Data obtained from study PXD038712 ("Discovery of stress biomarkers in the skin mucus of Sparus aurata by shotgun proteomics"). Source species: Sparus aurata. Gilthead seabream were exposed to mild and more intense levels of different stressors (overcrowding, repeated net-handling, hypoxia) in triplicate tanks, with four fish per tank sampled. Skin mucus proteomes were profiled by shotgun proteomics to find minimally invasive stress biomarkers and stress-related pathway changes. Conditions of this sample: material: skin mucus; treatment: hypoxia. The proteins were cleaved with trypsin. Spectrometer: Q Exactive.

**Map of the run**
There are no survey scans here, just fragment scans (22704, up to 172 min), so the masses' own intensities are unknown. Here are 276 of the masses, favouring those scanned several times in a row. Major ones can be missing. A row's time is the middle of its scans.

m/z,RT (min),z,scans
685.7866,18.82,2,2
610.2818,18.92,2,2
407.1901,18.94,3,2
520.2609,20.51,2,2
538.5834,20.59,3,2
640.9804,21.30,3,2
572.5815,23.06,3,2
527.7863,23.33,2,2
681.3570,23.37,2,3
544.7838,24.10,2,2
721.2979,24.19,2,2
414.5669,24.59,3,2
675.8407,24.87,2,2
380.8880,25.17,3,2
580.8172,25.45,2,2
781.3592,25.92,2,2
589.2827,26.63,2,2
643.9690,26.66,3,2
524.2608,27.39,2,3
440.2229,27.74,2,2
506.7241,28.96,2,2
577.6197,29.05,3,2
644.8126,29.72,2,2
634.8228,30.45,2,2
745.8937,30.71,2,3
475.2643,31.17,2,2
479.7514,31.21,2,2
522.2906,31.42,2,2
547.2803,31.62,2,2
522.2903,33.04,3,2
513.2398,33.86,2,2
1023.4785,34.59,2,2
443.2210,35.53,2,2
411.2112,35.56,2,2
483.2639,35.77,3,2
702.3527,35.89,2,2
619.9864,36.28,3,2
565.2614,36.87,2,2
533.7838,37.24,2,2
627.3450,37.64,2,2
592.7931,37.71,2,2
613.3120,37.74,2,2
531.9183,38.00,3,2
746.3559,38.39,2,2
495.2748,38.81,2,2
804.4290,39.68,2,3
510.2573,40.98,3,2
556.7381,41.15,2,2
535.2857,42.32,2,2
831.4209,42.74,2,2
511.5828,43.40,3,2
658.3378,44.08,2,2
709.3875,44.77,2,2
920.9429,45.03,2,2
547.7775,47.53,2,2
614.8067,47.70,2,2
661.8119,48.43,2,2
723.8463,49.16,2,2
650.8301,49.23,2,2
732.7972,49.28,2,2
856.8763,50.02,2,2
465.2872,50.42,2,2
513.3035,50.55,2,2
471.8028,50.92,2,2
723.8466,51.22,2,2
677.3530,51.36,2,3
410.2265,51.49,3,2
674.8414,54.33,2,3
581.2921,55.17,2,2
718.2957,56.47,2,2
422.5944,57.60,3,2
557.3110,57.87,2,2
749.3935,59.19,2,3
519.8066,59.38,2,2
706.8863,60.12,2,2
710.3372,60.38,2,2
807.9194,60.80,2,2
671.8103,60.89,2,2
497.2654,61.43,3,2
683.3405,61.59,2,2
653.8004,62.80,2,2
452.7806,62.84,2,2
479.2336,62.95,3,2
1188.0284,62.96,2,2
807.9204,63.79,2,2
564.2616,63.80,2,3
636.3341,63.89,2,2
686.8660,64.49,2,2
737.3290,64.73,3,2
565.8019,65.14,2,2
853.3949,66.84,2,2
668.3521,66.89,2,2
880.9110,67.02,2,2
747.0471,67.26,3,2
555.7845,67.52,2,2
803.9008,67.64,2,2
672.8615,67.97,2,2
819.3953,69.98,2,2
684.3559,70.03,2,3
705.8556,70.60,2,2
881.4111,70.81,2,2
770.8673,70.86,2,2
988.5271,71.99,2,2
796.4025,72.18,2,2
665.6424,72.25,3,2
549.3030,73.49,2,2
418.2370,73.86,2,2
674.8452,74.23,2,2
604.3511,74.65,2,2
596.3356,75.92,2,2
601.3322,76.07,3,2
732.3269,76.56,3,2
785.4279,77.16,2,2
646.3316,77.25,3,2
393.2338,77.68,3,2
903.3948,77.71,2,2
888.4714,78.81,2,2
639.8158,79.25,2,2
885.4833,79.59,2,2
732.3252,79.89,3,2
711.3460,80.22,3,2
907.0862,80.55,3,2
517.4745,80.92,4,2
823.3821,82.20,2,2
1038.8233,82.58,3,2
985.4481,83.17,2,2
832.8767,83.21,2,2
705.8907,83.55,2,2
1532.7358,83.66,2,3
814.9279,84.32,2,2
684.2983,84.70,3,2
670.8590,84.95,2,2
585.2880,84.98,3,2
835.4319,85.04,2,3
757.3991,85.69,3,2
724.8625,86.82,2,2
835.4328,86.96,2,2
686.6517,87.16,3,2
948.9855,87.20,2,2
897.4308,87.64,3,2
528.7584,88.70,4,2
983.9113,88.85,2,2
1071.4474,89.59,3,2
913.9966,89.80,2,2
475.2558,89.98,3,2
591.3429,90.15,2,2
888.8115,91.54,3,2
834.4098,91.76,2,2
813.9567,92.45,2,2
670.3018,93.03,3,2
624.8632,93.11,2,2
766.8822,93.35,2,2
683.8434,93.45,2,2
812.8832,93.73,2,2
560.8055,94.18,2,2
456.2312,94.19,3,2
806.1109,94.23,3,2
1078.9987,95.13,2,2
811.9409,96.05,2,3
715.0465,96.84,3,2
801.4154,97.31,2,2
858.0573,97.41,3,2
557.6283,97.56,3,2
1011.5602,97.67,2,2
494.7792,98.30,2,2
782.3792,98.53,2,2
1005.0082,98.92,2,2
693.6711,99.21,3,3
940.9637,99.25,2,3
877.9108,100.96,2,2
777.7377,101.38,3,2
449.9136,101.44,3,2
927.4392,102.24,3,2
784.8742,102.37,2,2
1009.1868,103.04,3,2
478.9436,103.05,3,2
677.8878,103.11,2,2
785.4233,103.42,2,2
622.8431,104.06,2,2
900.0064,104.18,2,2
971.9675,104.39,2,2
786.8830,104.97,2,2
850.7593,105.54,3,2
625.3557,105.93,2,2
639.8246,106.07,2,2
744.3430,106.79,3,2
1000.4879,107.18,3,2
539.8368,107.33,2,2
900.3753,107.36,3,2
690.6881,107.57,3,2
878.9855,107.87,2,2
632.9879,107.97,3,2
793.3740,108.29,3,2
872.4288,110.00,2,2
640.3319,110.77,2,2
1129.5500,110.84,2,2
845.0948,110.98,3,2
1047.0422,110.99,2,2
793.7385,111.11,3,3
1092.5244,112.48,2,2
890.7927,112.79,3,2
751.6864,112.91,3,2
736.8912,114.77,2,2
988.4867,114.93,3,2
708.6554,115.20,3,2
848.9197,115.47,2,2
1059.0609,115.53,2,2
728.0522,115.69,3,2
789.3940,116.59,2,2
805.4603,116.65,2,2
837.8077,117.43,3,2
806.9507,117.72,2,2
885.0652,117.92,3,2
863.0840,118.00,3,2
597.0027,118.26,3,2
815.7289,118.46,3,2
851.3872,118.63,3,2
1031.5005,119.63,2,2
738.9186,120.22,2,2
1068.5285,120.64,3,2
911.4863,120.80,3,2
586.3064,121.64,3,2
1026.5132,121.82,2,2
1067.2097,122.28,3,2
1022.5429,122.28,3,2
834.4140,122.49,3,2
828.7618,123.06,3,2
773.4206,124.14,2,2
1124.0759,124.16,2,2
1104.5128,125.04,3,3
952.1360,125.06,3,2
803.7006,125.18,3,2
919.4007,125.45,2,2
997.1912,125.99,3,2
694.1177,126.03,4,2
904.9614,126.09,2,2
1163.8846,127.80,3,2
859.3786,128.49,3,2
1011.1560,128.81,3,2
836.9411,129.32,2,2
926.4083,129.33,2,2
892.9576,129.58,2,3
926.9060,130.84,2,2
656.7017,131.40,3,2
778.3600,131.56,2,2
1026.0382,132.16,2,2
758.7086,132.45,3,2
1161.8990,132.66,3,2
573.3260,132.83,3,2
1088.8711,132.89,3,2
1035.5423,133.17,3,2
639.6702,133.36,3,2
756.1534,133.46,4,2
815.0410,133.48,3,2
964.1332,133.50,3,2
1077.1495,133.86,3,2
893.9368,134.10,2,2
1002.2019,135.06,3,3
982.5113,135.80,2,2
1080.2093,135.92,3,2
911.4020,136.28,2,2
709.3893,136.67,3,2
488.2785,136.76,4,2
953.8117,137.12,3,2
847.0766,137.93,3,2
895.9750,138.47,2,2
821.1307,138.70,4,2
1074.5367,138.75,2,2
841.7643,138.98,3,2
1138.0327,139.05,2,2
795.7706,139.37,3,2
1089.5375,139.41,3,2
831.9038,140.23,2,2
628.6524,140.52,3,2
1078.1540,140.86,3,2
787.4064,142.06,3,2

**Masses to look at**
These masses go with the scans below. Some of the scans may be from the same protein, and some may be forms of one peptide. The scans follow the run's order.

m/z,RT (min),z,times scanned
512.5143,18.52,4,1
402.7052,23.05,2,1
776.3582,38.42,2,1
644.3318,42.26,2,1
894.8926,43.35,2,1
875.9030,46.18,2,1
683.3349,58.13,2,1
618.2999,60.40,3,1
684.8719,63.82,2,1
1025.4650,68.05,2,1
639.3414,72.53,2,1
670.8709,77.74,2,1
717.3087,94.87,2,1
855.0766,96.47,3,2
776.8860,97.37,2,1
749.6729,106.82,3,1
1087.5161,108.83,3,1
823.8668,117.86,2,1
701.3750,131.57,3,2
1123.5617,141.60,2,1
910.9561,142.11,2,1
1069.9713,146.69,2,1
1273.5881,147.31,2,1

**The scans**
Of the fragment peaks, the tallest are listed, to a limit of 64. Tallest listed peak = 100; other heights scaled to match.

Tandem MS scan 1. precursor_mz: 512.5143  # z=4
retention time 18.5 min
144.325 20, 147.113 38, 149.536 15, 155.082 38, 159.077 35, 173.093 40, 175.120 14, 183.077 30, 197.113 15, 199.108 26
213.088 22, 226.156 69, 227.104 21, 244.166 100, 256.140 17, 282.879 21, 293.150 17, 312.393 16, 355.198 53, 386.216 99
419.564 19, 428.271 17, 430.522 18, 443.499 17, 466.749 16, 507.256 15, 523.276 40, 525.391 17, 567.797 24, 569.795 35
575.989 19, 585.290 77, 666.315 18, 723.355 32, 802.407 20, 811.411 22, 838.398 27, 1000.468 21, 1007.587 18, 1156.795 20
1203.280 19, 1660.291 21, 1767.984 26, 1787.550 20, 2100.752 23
Possible peptides:
1. EAPKEEPKPEAQKPDEPK [highly likely]
Peak assignments: 244.166 -> y(2), 585.290 -> y(5), 226.156 -> y(2)-H2O, 355.198 -> y(3)-H2O, 173.093 -> a(2), 147.113 -> y(1), 569.795 -> y(10)^2, 183.077 -> b(2)-H2O, 811.411 -> y(14)^2, 802.407 -> y(14)-H2O^2, 666.315 -> b(6)-H2O, 293.150 -> y(5)^2

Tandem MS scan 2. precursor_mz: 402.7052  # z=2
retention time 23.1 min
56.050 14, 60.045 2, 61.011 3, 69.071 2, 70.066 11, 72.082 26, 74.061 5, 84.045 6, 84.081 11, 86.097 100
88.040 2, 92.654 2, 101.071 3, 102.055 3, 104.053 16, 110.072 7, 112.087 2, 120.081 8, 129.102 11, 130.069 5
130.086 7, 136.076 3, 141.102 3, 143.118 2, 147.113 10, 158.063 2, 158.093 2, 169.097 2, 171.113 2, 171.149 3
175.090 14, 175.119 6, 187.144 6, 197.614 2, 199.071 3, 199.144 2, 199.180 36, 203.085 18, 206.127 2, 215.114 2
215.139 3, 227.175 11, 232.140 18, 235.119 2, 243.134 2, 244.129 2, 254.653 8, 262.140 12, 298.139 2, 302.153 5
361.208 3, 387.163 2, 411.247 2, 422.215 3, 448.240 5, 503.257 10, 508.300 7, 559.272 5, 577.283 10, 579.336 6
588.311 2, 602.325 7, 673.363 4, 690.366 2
Possible peptides:
1. MAVVGDGR [almost certain]
Peak assignments: 72.082 -> Imm-V, 232.140 -> y(2), 203.085 -> b(2), 104.053 -> Imm-M, 175.090 -> a(2), 503.257 -> y(5), 602.325 -> y(6), 175.119 -> y(1), 302.153 -> b(3), 673.363 -> y(7), 215.114 -> y(2)-NH3, 88.040 -> Imm-D, 387.163 -> y(4)-NH3, 158.093 -> y(1)-NH3, 112.087 -> Imm-R-NH3

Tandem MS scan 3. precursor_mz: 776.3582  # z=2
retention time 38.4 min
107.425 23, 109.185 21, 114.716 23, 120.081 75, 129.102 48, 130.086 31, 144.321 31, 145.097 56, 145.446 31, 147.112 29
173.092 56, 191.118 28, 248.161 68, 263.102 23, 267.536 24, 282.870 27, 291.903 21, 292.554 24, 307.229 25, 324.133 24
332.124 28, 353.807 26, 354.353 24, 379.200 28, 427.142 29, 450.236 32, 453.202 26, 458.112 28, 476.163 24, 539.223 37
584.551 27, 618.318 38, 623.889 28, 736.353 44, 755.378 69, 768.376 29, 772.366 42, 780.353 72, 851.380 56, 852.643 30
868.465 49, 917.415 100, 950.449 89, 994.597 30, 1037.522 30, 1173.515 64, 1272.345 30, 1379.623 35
Possible peptides:
1. TAFDSIHNSEAMTK [almost certain]
Peak assignments: 917.415 -> y(8), 120.081 -> Imm-F, 780.353 -> y(7), 248.161 -> y(2), 1173.515 -> b(11), 173.092 -> b(2), 145.097 -> a(2), 129.102 -> y(1)-H2O, 772.366 -> b(7), 1379.623 -> y(12), 450.236 -> y(4), 130.086 -> y(1)-NH3, 147.112 -> y(1), 379.200 -> y(3), 332.124 -> int(EAM)

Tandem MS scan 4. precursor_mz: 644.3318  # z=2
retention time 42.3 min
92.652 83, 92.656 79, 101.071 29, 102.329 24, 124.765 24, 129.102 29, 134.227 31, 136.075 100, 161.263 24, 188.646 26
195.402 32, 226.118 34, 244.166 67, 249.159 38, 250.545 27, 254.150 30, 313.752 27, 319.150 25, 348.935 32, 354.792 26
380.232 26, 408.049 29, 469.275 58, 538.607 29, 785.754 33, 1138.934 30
Possible peptides:
1. IYQGEDLPQPK [about even]
Peak assignments: 136.075 -> Imm-Y, 244.166 -> y(2), 469.275 -> y(4), 249.159 -> a(2), 101.071 -> Imm-Q, 129.102 -> y(1)-H2O

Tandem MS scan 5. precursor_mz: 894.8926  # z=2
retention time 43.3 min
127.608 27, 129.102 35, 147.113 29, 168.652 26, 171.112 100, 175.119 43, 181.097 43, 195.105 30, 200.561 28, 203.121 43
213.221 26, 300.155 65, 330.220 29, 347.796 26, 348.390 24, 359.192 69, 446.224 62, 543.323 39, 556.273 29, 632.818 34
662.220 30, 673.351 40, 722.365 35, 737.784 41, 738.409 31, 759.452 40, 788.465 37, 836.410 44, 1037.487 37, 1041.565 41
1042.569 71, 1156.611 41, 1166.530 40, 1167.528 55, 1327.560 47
Possible peptides:
1. VAEYC[+57.0215]ESNYVQSPDK [almost certain]
Peak assignments: 171.112 -> b(2), 359.192 -> y(3), 300.155 -> b(3), 446.224 -> y(4), 1167.528 -> y(10) M+1, 836.410 -> y(7), 1166.530 -> y(10), 673.351 -> y(6), 1037.487 -> y(9), 129.102 -> y(1)-H2O, 147.113 -> y(1), 556.273 -> y(5)-H2O

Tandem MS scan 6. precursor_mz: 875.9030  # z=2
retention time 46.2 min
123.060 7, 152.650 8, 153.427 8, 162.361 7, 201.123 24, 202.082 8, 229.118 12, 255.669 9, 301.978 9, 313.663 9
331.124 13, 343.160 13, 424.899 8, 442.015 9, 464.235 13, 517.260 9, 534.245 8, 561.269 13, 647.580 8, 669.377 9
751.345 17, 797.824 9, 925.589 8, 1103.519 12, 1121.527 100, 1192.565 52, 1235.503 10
Possible peptides:
1. DLNSEAPSSVSEATSEK [highly likely]
Peak assignments: 1121.527 -> y(11), 1192.565 -> y(12), 201.123 -> a(2), 751.345 -> y(7), 343.160 -> b(3), 464.235 -> y(4), 331.124 -> int(NSE), 561.269 -> y(11)^2, 229.118 -> b(2), 1103.519 -> y(11)-H2O, 517.260 -> y(5)-H2O, 202.082 -> int(NS)

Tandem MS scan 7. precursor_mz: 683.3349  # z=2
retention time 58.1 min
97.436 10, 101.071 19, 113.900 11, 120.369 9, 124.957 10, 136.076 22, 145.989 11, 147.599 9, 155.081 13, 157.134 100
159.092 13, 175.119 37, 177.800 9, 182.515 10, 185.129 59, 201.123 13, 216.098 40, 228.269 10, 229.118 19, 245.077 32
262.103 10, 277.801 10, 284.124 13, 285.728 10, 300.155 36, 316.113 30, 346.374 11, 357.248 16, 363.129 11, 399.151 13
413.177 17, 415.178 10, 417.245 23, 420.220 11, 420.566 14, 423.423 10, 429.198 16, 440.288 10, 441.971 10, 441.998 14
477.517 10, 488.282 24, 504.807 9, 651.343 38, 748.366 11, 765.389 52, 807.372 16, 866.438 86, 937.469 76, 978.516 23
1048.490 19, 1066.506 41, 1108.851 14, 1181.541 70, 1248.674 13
Possible peptides:
1. ALDEATNYALER [almost certain]
Peak assignments: 157.134 -> a(2), 866.438 -> y(7), 937.469 -> y(8), 1181.541 -> y(10), 185.129 -> b(2), 765.389 -> y(6), 1066.506 -> y(9), 216.098 -> int(TN), 651.343 -> y(5), 175.119 -> y(1), 300.155 -> b(3), 245.077 -> int(DE), 316.113 -> int(DEA), 488.282 -> y(4), 417.245 -> y(3), 136.076 -> Imm-Y, 229.118 -> int(LD), 429.198 -> b(4), 201.123 -> int(LD-CO), 748.366 -> y(6)-NH3

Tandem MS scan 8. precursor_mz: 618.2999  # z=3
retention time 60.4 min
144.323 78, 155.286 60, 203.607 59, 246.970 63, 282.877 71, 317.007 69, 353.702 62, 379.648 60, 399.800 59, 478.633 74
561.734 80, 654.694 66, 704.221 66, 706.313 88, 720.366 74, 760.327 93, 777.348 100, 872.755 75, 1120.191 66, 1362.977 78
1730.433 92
Possible peptides:
1. KGNYENALQDAC[+57.0215]QTIK [about even]
Peak assignments: 777.348 -> b(7), 760.327 -> b(7)-NH3, 706.313 -> b(6), 720.366 -> y(6)

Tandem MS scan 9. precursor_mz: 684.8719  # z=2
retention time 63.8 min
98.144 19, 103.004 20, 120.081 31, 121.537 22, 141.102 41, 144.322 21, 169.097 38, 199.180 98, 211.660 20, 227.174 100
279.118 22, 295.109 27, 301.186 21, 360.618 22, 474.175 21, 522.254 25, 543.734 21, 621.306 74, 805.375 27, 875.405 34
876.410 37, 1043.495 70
Possible peptides:
1. LLVPAAEGEDNLK [highly likely]
Peak assignments: 227.174 -> b(2), 199.180 -> a(2), 1043.495 -> y(10), 141.102 -> int(PA-CO), 169.097 -> int(PA), 876.410 -> y(8) M+1, 875.405 -> y(8), 522.254 -> y(10)^2

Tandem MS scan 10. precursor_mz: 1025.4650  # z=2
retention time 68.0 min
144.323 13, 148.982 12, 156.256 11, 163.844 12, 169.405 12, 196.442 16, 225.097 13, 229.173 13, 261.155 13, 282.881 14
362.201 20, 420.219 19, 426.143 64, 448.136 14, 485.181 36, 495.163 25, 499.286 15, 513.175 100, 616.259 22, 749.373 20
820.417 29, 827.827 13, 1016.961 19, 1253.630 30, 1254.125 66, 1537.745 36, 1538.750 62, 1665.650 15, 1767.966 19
Possible peptides:
1. [+42.0106]-MDHSPTTSSLMASSNVTNK [highly likely]
Peak assignments: 513.175 -> b(4), 426.143 -> b(3), 1538.750 -> y(15) M+1, 485.181 -> a(4), 1537.745 -> y(15), 820.417 -> y(8), 495.163 -> b(4)-H2O, 362.201 -> y(3), 749.373 -> y(7), 1016.961 -> precursor-NH3^2, 225.097 -> int(HS), 261.155 -> y(2)

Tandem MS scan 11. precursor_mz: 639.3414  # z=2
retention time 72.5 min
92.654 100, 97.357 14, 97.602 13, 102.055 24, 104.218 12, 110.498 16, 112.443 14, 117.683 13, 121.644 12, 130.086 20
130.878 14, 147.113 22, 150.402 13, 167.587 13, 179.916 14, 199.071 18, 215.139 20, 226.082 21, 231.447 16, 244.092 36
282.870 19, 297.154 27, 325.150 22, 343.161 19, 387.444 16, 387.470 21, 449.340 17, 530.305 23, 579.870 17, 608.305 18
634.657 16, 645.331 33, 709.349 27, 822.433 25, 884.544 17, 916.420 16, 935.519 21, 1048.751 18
Possible peptides:
1. ENVLITEGAGFK [almost certain]
Peak assignments: 244.092 -> b(2), 709.349 -> y(7), 822.433 -> y(8), 102.055 -> a(1), 147.113 -> y(1), 325.150 -> b(3)-H2O, 935.519 -> y(9), 226.082 -> b(2)-H2O, 130.086 -> y(1)-NH3, 343.161 -> b(3), 608.305 -> y(6)

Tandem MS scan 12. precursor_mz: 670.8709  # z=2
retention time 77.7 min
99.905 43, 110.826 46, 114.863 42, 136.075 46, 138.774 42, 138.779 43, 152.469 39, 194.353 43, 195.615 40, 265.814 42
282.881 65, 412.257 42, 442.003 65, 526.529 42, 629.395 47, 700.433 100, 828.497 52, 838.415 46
Possible peptides:
1. MGPNIQAGAGLLAK [about even]
Peak assignments: 700.433 -> y(8), 828.497 -> y(9), 629.395 -> y(7)

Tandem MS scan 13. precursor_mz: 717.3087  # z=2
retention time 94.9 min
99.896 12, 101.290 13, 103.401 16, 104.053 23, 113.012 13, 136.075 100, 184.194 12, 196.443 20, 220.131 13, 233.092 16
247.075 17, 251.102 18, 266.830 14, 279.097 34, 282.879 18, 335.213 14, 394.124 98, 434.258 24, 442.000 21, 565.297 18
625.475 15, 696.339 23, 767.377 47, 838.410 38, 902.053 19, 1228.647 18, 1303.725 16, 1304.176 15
Possible peptides:
1. YDDMAAAMMSVTK [almost certain]
Peak assignments: 136.075 -> Imm-Y, 394.124 -> b(3), 767.377 -> y(7), 838.410 -> y(8), 279.097 -> b(2), 434.258 -> y(4), 104.053 -> Imm-M, 696.339 -> y(6), 565.297 -> y(5), 251.102 -> a(2), 247.075 -> int(DM)

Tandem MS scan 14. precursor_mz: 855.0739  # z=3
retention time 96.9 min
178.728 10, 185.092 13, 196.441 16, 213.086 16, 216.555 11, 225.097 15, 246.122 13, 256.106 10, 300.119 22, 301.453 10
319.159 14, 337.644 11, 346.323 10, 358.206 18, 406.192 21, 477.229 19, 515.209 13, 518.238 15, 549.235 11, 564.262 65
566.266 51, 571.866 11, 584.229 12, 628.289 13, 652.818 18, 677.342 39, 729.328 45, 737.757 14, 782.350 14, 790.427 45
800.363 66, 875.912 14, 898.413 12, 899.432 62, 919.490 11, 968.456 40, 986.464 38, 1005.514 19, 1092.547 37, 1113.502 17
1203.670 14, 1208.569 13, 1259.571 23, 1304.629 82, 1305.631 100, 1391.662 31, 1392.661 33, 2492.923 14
Possible peptides:
1. SHNGGIYAVSWSPDSSQLISASGDK [almost certain]
Peak assignments: 1305.631 -> y(13) M+1, 1304.629 -> y(13), 800.363 -> b(8), 564.262 -> y(6), 899.432 -> b(9), 566.266 -> b(6), 729.328 -> b(7), 790.427 -> y(8), 968.456 -> b(10)-H2O, 677.342 -> y(7), 986.464 -> b(10), 1092.547 -> y(11), 1392.661 -> y(14) M+1, 1391.662 -> y(14), 1259.571 -> b(12), 300.119 -> int(SPD), 406.192 -> y(4), 477.229 -> y(5), 1005.514 -> y(10), 652.818 -> y(13)^2, 213.086 -> int(PD), 225.097 -> b(2), 319.159 -> y(3), 782.350 -> b(8)-H2O, 628.289 -> int(PDSSQL), 515.209 -> int(PDSSQ), 185.092 -> int(SP), 549.235 -> b(6)-NH3

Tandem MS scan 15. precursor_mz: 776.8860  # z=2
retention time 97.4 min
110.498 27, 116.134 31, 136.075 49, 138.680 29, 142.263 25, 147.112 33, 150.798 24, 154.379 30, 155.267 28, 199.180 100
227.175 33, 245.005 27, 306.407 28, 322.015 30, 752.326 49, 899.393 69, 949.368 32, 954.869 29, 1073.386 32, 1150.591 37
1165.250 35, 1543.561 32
Possible peptides:
1. LIAENIFSQGMDSK [highly likely]
Peak assignments: 199.180 -> a(2), 899.393 -> y(8), 752.326 -> y(7), 227.175 -> b(2), 147.112 -> y(1)

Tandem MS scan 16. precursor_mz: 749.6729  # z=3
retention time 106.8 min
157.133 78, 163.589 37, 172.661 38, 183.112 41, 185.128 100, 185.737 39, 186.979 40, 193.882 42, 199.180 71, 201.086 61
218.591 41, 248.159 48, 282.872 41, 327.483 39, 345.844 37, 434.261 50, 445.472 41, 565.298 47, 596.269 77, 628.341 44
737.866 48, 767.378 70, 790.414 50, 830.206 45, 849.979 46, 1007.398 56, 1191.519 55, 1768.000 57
Compared with scan 13, the neutral mass is about 813.39 Da heavier. The peaks in common include scan 13's y(4), y(5) and y(7).
Possible peptides:
1. LAEQAERYDDM[+15.9949]AAAMMSVTK [highly likely]
Peak assignments: 185.128 -> b(2), 157.133 -> a(2), 596.269 -> b(10)^2, 767.378 -> y(7), 1191.519 -> b(10), 434.261 -> y(4), 248.159 -> y(2), 565.298 -> y(5)

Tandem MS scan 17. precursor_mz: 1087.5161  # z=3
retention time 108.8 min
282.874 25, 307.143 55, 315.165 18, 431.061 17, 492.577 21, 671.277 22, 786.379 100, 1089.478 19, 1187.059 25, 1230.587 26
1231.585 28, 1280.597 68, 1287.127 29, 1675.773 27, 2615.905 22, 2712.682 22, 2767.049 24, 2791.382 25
Possible peptides:
1. VNTC[+57.0215]GGVLSDSNGALTSPLHPSFYPPAVDC[+57.0215]K [about even]
Peak assignments: 786.379 -> y(7), 1280.597 -> y(11), 307.143 -> y(2), 1287.127 -> y(24)^2, 1230.587 -> y(23)^2, 1187.059 -> y(22)^2, 671.277 -> b(7)-NH3, 315.165 -> b(3)

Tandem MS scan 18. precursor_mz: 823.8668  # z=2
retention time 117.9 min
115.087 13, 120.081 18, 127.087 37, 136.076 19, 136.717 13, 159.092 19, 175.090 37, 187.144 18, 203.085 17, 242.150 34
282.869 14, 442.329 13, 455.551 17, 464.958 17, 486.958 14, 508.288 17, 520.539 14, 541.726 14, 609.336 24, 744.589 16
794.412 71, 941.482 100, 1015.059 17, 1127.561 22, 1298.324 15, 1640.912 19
Possible peptides:
1. AMDSDWFGQTYLGR [highly likely]
Peak assignments: 941.482 -> y(8), 794.412 -> y(7), 175.090 -> a(2), 609.336 -> y(5), 1127.561 -> y(9), 159.092 -> Imm-W, 136.076 -> Imm-Y, 120.081 -> Imm-F, 203.085 -> b(2), 508.288 -> y(4)

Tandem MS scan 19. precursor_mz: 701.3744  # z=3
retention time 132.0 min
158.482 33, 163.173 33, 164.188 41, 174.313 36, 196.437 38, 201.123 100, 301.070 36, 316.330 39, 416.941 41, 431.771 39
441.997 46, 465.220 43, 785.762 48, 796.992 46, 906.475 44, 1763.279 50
Possible peptides:
1. TVSLNLSTRSHELTSNSKK [less likely]
Peak assignments: 201.123 -> b(2), 906.475 -> y(8)

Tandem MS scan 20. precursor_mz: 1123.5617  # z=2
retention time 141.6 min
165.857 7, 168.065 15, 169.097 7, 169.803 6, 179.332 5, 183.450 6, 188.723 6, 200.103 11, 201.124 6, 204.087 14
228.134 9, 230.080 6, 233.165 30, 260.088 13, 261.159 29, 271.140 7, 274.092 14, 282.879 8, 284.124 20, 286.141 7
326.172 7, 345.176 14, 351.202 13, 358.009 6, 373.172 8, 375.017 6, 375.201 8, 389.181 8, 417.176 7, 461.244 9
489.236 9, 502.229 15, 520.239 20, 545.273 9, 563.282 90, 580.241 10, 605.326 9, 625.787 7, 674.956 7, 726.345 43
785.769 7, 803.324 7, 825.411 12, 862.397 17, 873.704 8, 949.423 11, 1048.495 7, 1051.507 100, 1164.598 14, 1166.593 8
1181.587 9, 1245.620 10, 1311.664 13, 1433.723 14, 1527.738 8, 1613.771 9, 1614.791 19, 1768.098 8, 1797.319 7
Possible peptides:
1. FISGDISTNFLPEVYPDGFK [highly likely]
Peak assignments: 1051.507 -> y(9), 563.282 -> y(5), 726.345 -> y(6), 233.165 -> a(2), 261.159 -> b(2), 520.239 -> b(5), 502.229 -> b(5)-H2O, 1164.598 -> y(10), 351.202 -> y(3), 260.088 -> int(SGD), 1311.664 -> y(11), 825.411 -> y(7), 545.273 -> y(5)-H2O, 1613.771 -> y(14), 489.236 -> int(PEVY), 375.201 -> int(NFL), 373.172 -> int(ISGD), 286.141 -> int(GDI), 417.176 -> int(PDGF), 326.172 -> int(PEV), 201.124 -> int(IS)

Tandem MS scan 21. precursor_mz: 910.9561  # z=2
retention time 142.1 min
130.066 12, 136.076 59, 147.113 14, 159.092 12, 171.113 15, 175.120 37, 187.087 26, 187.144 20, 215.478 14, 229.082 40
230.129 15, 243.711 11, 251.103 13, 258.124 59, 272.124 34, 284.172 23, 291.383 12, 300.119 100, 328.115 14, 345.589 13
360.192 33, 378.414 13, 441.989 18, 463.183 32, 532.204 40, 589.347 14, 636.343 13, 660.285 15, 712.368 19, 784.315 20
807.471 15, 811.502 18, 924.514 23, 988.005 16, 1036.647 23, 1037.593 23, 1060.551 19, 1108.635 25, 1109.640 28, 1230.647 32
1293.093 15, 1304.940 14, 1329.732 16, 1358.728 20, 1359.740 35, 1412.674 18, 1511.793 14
Possible peptides:
1. [+42.0106]-ADAYSYALLVELGEHK [almost certain]
Peak assignments: 300.119 -> b(3), 136.076 -> Imm-Y, 229.082 -> b(2), 532.204 -> b(5)-H2O, 272.124 -> a(3), 463.183 -> b(4), 1109.640 -> y(10) M+1, 1108.635 -> y(10), 1037.593 -> y(9), 924.514 -> y(8), 284.172 -> y(2), 784.315 -> b(7), 1358.728 -> y(12), 712.368 -> y(6), 171.113 -> int(LG), 147.113 -> y(1), 251.103 -> int(YS)

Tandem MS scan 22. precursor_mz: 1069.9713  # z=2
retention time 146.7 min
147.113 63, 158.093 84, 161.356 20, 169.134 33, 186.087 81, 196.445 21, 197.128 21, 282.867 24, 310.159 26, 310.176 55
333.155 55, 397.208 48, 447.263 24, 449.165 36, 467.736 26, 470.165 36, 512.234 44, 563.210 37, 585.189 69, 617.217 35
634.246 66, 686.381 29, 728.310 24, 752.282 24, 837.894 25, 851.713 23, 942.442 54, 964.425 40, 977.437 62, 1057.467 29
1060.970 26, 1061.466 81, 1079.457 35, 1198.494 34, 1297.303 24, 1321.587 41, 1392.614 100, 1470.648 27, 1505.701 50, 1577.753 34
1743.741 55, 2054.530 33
Possible peptides:
1. NAFDDAIAELDTLSEDSYK and a sodium ion in place of a proton (+21.982 Da), position not fixed by the fragments [highly likely]
Peak assignments: 1392.614 -> y(12), 158.093 -> a(2), 186.087 -> b(2), 1061.466 -> precursor-NH3^2, 634.246 -> b(6), 147.113 -> y(1), 977.437 -> y(17)^2, 333.155 -> b(3), 310.176 -> y(2), 942.442 -> y(8), 1505.701 -> y(13), 397.208 -> y(3), 512.234 -> y(4), 1321.587 -> y(11), 563.210 -> b(5), 449.165 -> int(AFDD), 1079.457 -> y(9), 617.217 -> b(6)-NH3, 1060.970 -> precursor-H2O^2, 728.310 -> y(6)

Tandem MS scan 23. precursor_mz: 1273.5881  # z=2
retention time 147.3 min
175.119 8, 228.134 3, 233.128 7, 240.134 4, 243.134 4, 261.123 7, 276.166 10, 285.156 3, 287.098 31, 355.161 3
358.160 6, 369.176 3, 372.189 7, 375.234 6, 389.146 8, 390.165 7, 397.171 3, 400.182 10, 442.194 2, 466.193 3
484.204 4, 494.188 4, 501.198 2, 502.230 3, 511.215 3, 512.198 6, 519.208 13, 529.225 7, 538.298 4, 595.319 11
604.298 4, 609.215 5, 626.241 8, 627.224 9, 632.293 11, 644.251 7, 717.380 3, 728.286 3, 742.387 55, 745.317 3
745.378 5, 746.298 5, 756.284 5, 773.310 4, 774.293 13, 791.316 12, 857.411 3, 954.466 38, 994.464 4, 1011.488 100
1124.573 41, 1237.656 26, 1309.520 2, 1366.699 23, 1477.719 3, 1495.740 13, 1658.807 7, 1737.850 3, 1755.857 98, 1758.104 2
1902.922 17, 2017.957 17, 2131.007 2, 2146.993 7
Possible peptides:
1. DGNLEDFPYEELLGPDFGYVTR [almost certain]
Peak assignments: 1011.488 -> y(9), 1755.857 -> y(15), 742.387 -> y(6), 1124.573 -> y(10), 954.466 -> y(8), 287.098 -> b(3), 1237.656 -> y(11), 1366.699 -> y(12), 2017.957 -> y(17), 1902.922 -> y(16), 519.208 -> int(PYEE), 774.293 -> b(7)-NH3, 1495.740 -> y(13), 791.316 -> b(7), 595.319 -> y(5), 632.293 -> int(PYEEL), 400.182 -> b(4), 276.166 -> y(2), 627.224 -> b(6)-NH3, 626.241 -> b(6)-H2O, 175.119 -> y(1), 390.165 -> int(PYE), 644.251 -> b(6), 1658.807 -> y(14), 529.225 -> b(5), 372.189 -> a(4), 261.123 -> int(PY), 233.128 -> int(PY-CO), 2146.993 -> y(18), 375.234 -> y(3), 358.160 -> int(LED), 512.198 -> b(5)-NH3, 745.378 -> int(PYEELL), 538.298 -> y(4), 994.464 -> y(9)-NH3, 773.310 -> b(7)-H2O, 243.134 -> int(LE), 285.156 -> int(GNL), 1737.850 -> y(15)-H2O, 228.134 -> int(NL), 511.215 -> b(5)-H2O, 857.411 -> y(7), 1477.719 -> y(13)-H2O, 1309.520 -> b(11)

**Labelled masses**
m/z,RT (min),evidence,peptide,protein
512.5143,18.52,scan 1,EAPKEEPKPEAQKPDEPK,Zgc:174935 (A0A671WX05)
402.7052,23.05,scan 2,MAVVGDGR,WDR1
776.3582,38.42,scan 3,TAFDSIHNSEAMTK,Apolipoprotein C-I (A0A2R2UL18)
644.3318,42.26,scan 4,IYQGEDLPQPK (uncertain),"ATL3, if the peptide is right"
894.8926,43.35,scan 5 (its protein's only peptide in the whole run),VAEYC[+57.0215]ESNYVQSPDK,ABI2 (rests on one peptide)
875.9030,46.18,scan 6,DLNSEAPSSVSEATSEK,PLCB4
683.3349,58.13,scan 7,ALDEATNYALER,ACADM
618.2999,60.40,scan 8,KGNYENALQDAC[+57.0215]QTIK (uncertain),"STIP1, if the peptide is right"
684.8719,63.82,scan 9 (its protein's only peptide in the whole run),LLVPAAEGEDNLK,"QKI, KH domain containing, RNA binding a (A0A671VB44) (rests on one peptide)"
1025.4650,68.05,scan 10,[+42.0106]-MDHSPTTSSLMASSNVTNK,Heterogeneous nuclear ribonucleoprotein C (A0A671WNG3)
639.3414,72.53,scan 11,ENVLITEGAGFK,ACADM
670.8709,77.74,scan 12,MGPNIQAGAGLLAK (uncertain),"bin2b, if the peptide is right"
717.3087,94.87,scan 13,YDDMAAAMMSVTK,"Tyrosine 3-monooxygenase/tryptophan 5-monooxygenase activation protein, beta polypeptide like (A0A671V5M6)"
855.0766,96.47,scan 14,SHNGGIYAVSWSPDSSQLISASGDK,WDR1
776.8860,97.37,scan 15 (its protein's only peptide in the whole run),LIAENIFSQGMDSK,Torsin (A0A671WDV9) (rests on one peptide)
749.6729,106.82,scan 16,LAEQAERYDDM[+15.9949]AAAMMSVTK,"Tyrosine 3-monooxygenase/tryptophan 5-monooxygenase activation protein, beta polypeptide like (A0A671V5M6)"
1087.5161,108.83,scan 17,VNTC[+57.0215]GGVLSDSNGALTSPLHPSFYPPAVDC[+57.0215]K (uncertain),"st14, if the peptide is right"
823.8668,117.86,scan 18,AMDSDWFGQTYLGR,HADHB
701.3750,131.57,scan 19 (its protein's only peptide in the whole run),TVSLNLSTRSHELTSNSKK (only a guess),"ANK2, if the peptide is right (rests on one peptide)"
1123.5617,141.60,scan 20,FISGDISTNFLPEVYPDGFK,PCCA
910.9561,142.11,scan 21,[+42.0106]-ADAYSYALLVELGEHK,parp14rs1
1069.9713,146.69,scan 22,"NAFDDAIAELDTLSEDSYK plus a sodium ion in place of a proton (+21.982 Da), site not determined","Tyrosine 3-monooxygenase/tryptophan 5-monooxygenase activation protein, beta polypeptide like (A0A671V5M6)"
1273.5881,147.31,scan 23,DGNLEDFPYEELLGPDFGYVTR,PADI1

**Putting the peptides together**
- Scans 2 and 14: 2 peptides of WD repeat domain 1 (WDR1, A0A671UFW9). These scans cover residues 116-123 and 231-255 of its 602 residues.
- Scans 7 and 11: 2 peptides of Medium-chain specific acyl-CoA dehydrogenase, mitochondrial (ACADM, A0A671WIF2). These scans cover residues 281-292 and 316-327 of its 442 residues.
- Scans 13, 16 and 22: 3 peptides of Tyrosine 3-monooxygenase/tryptophan 5-monooxygenase activation protein, beta polypeptide like (LOC115567184, A0A671V5M6). These scans cover residues 15-34 and 198-216 of its 248 residues.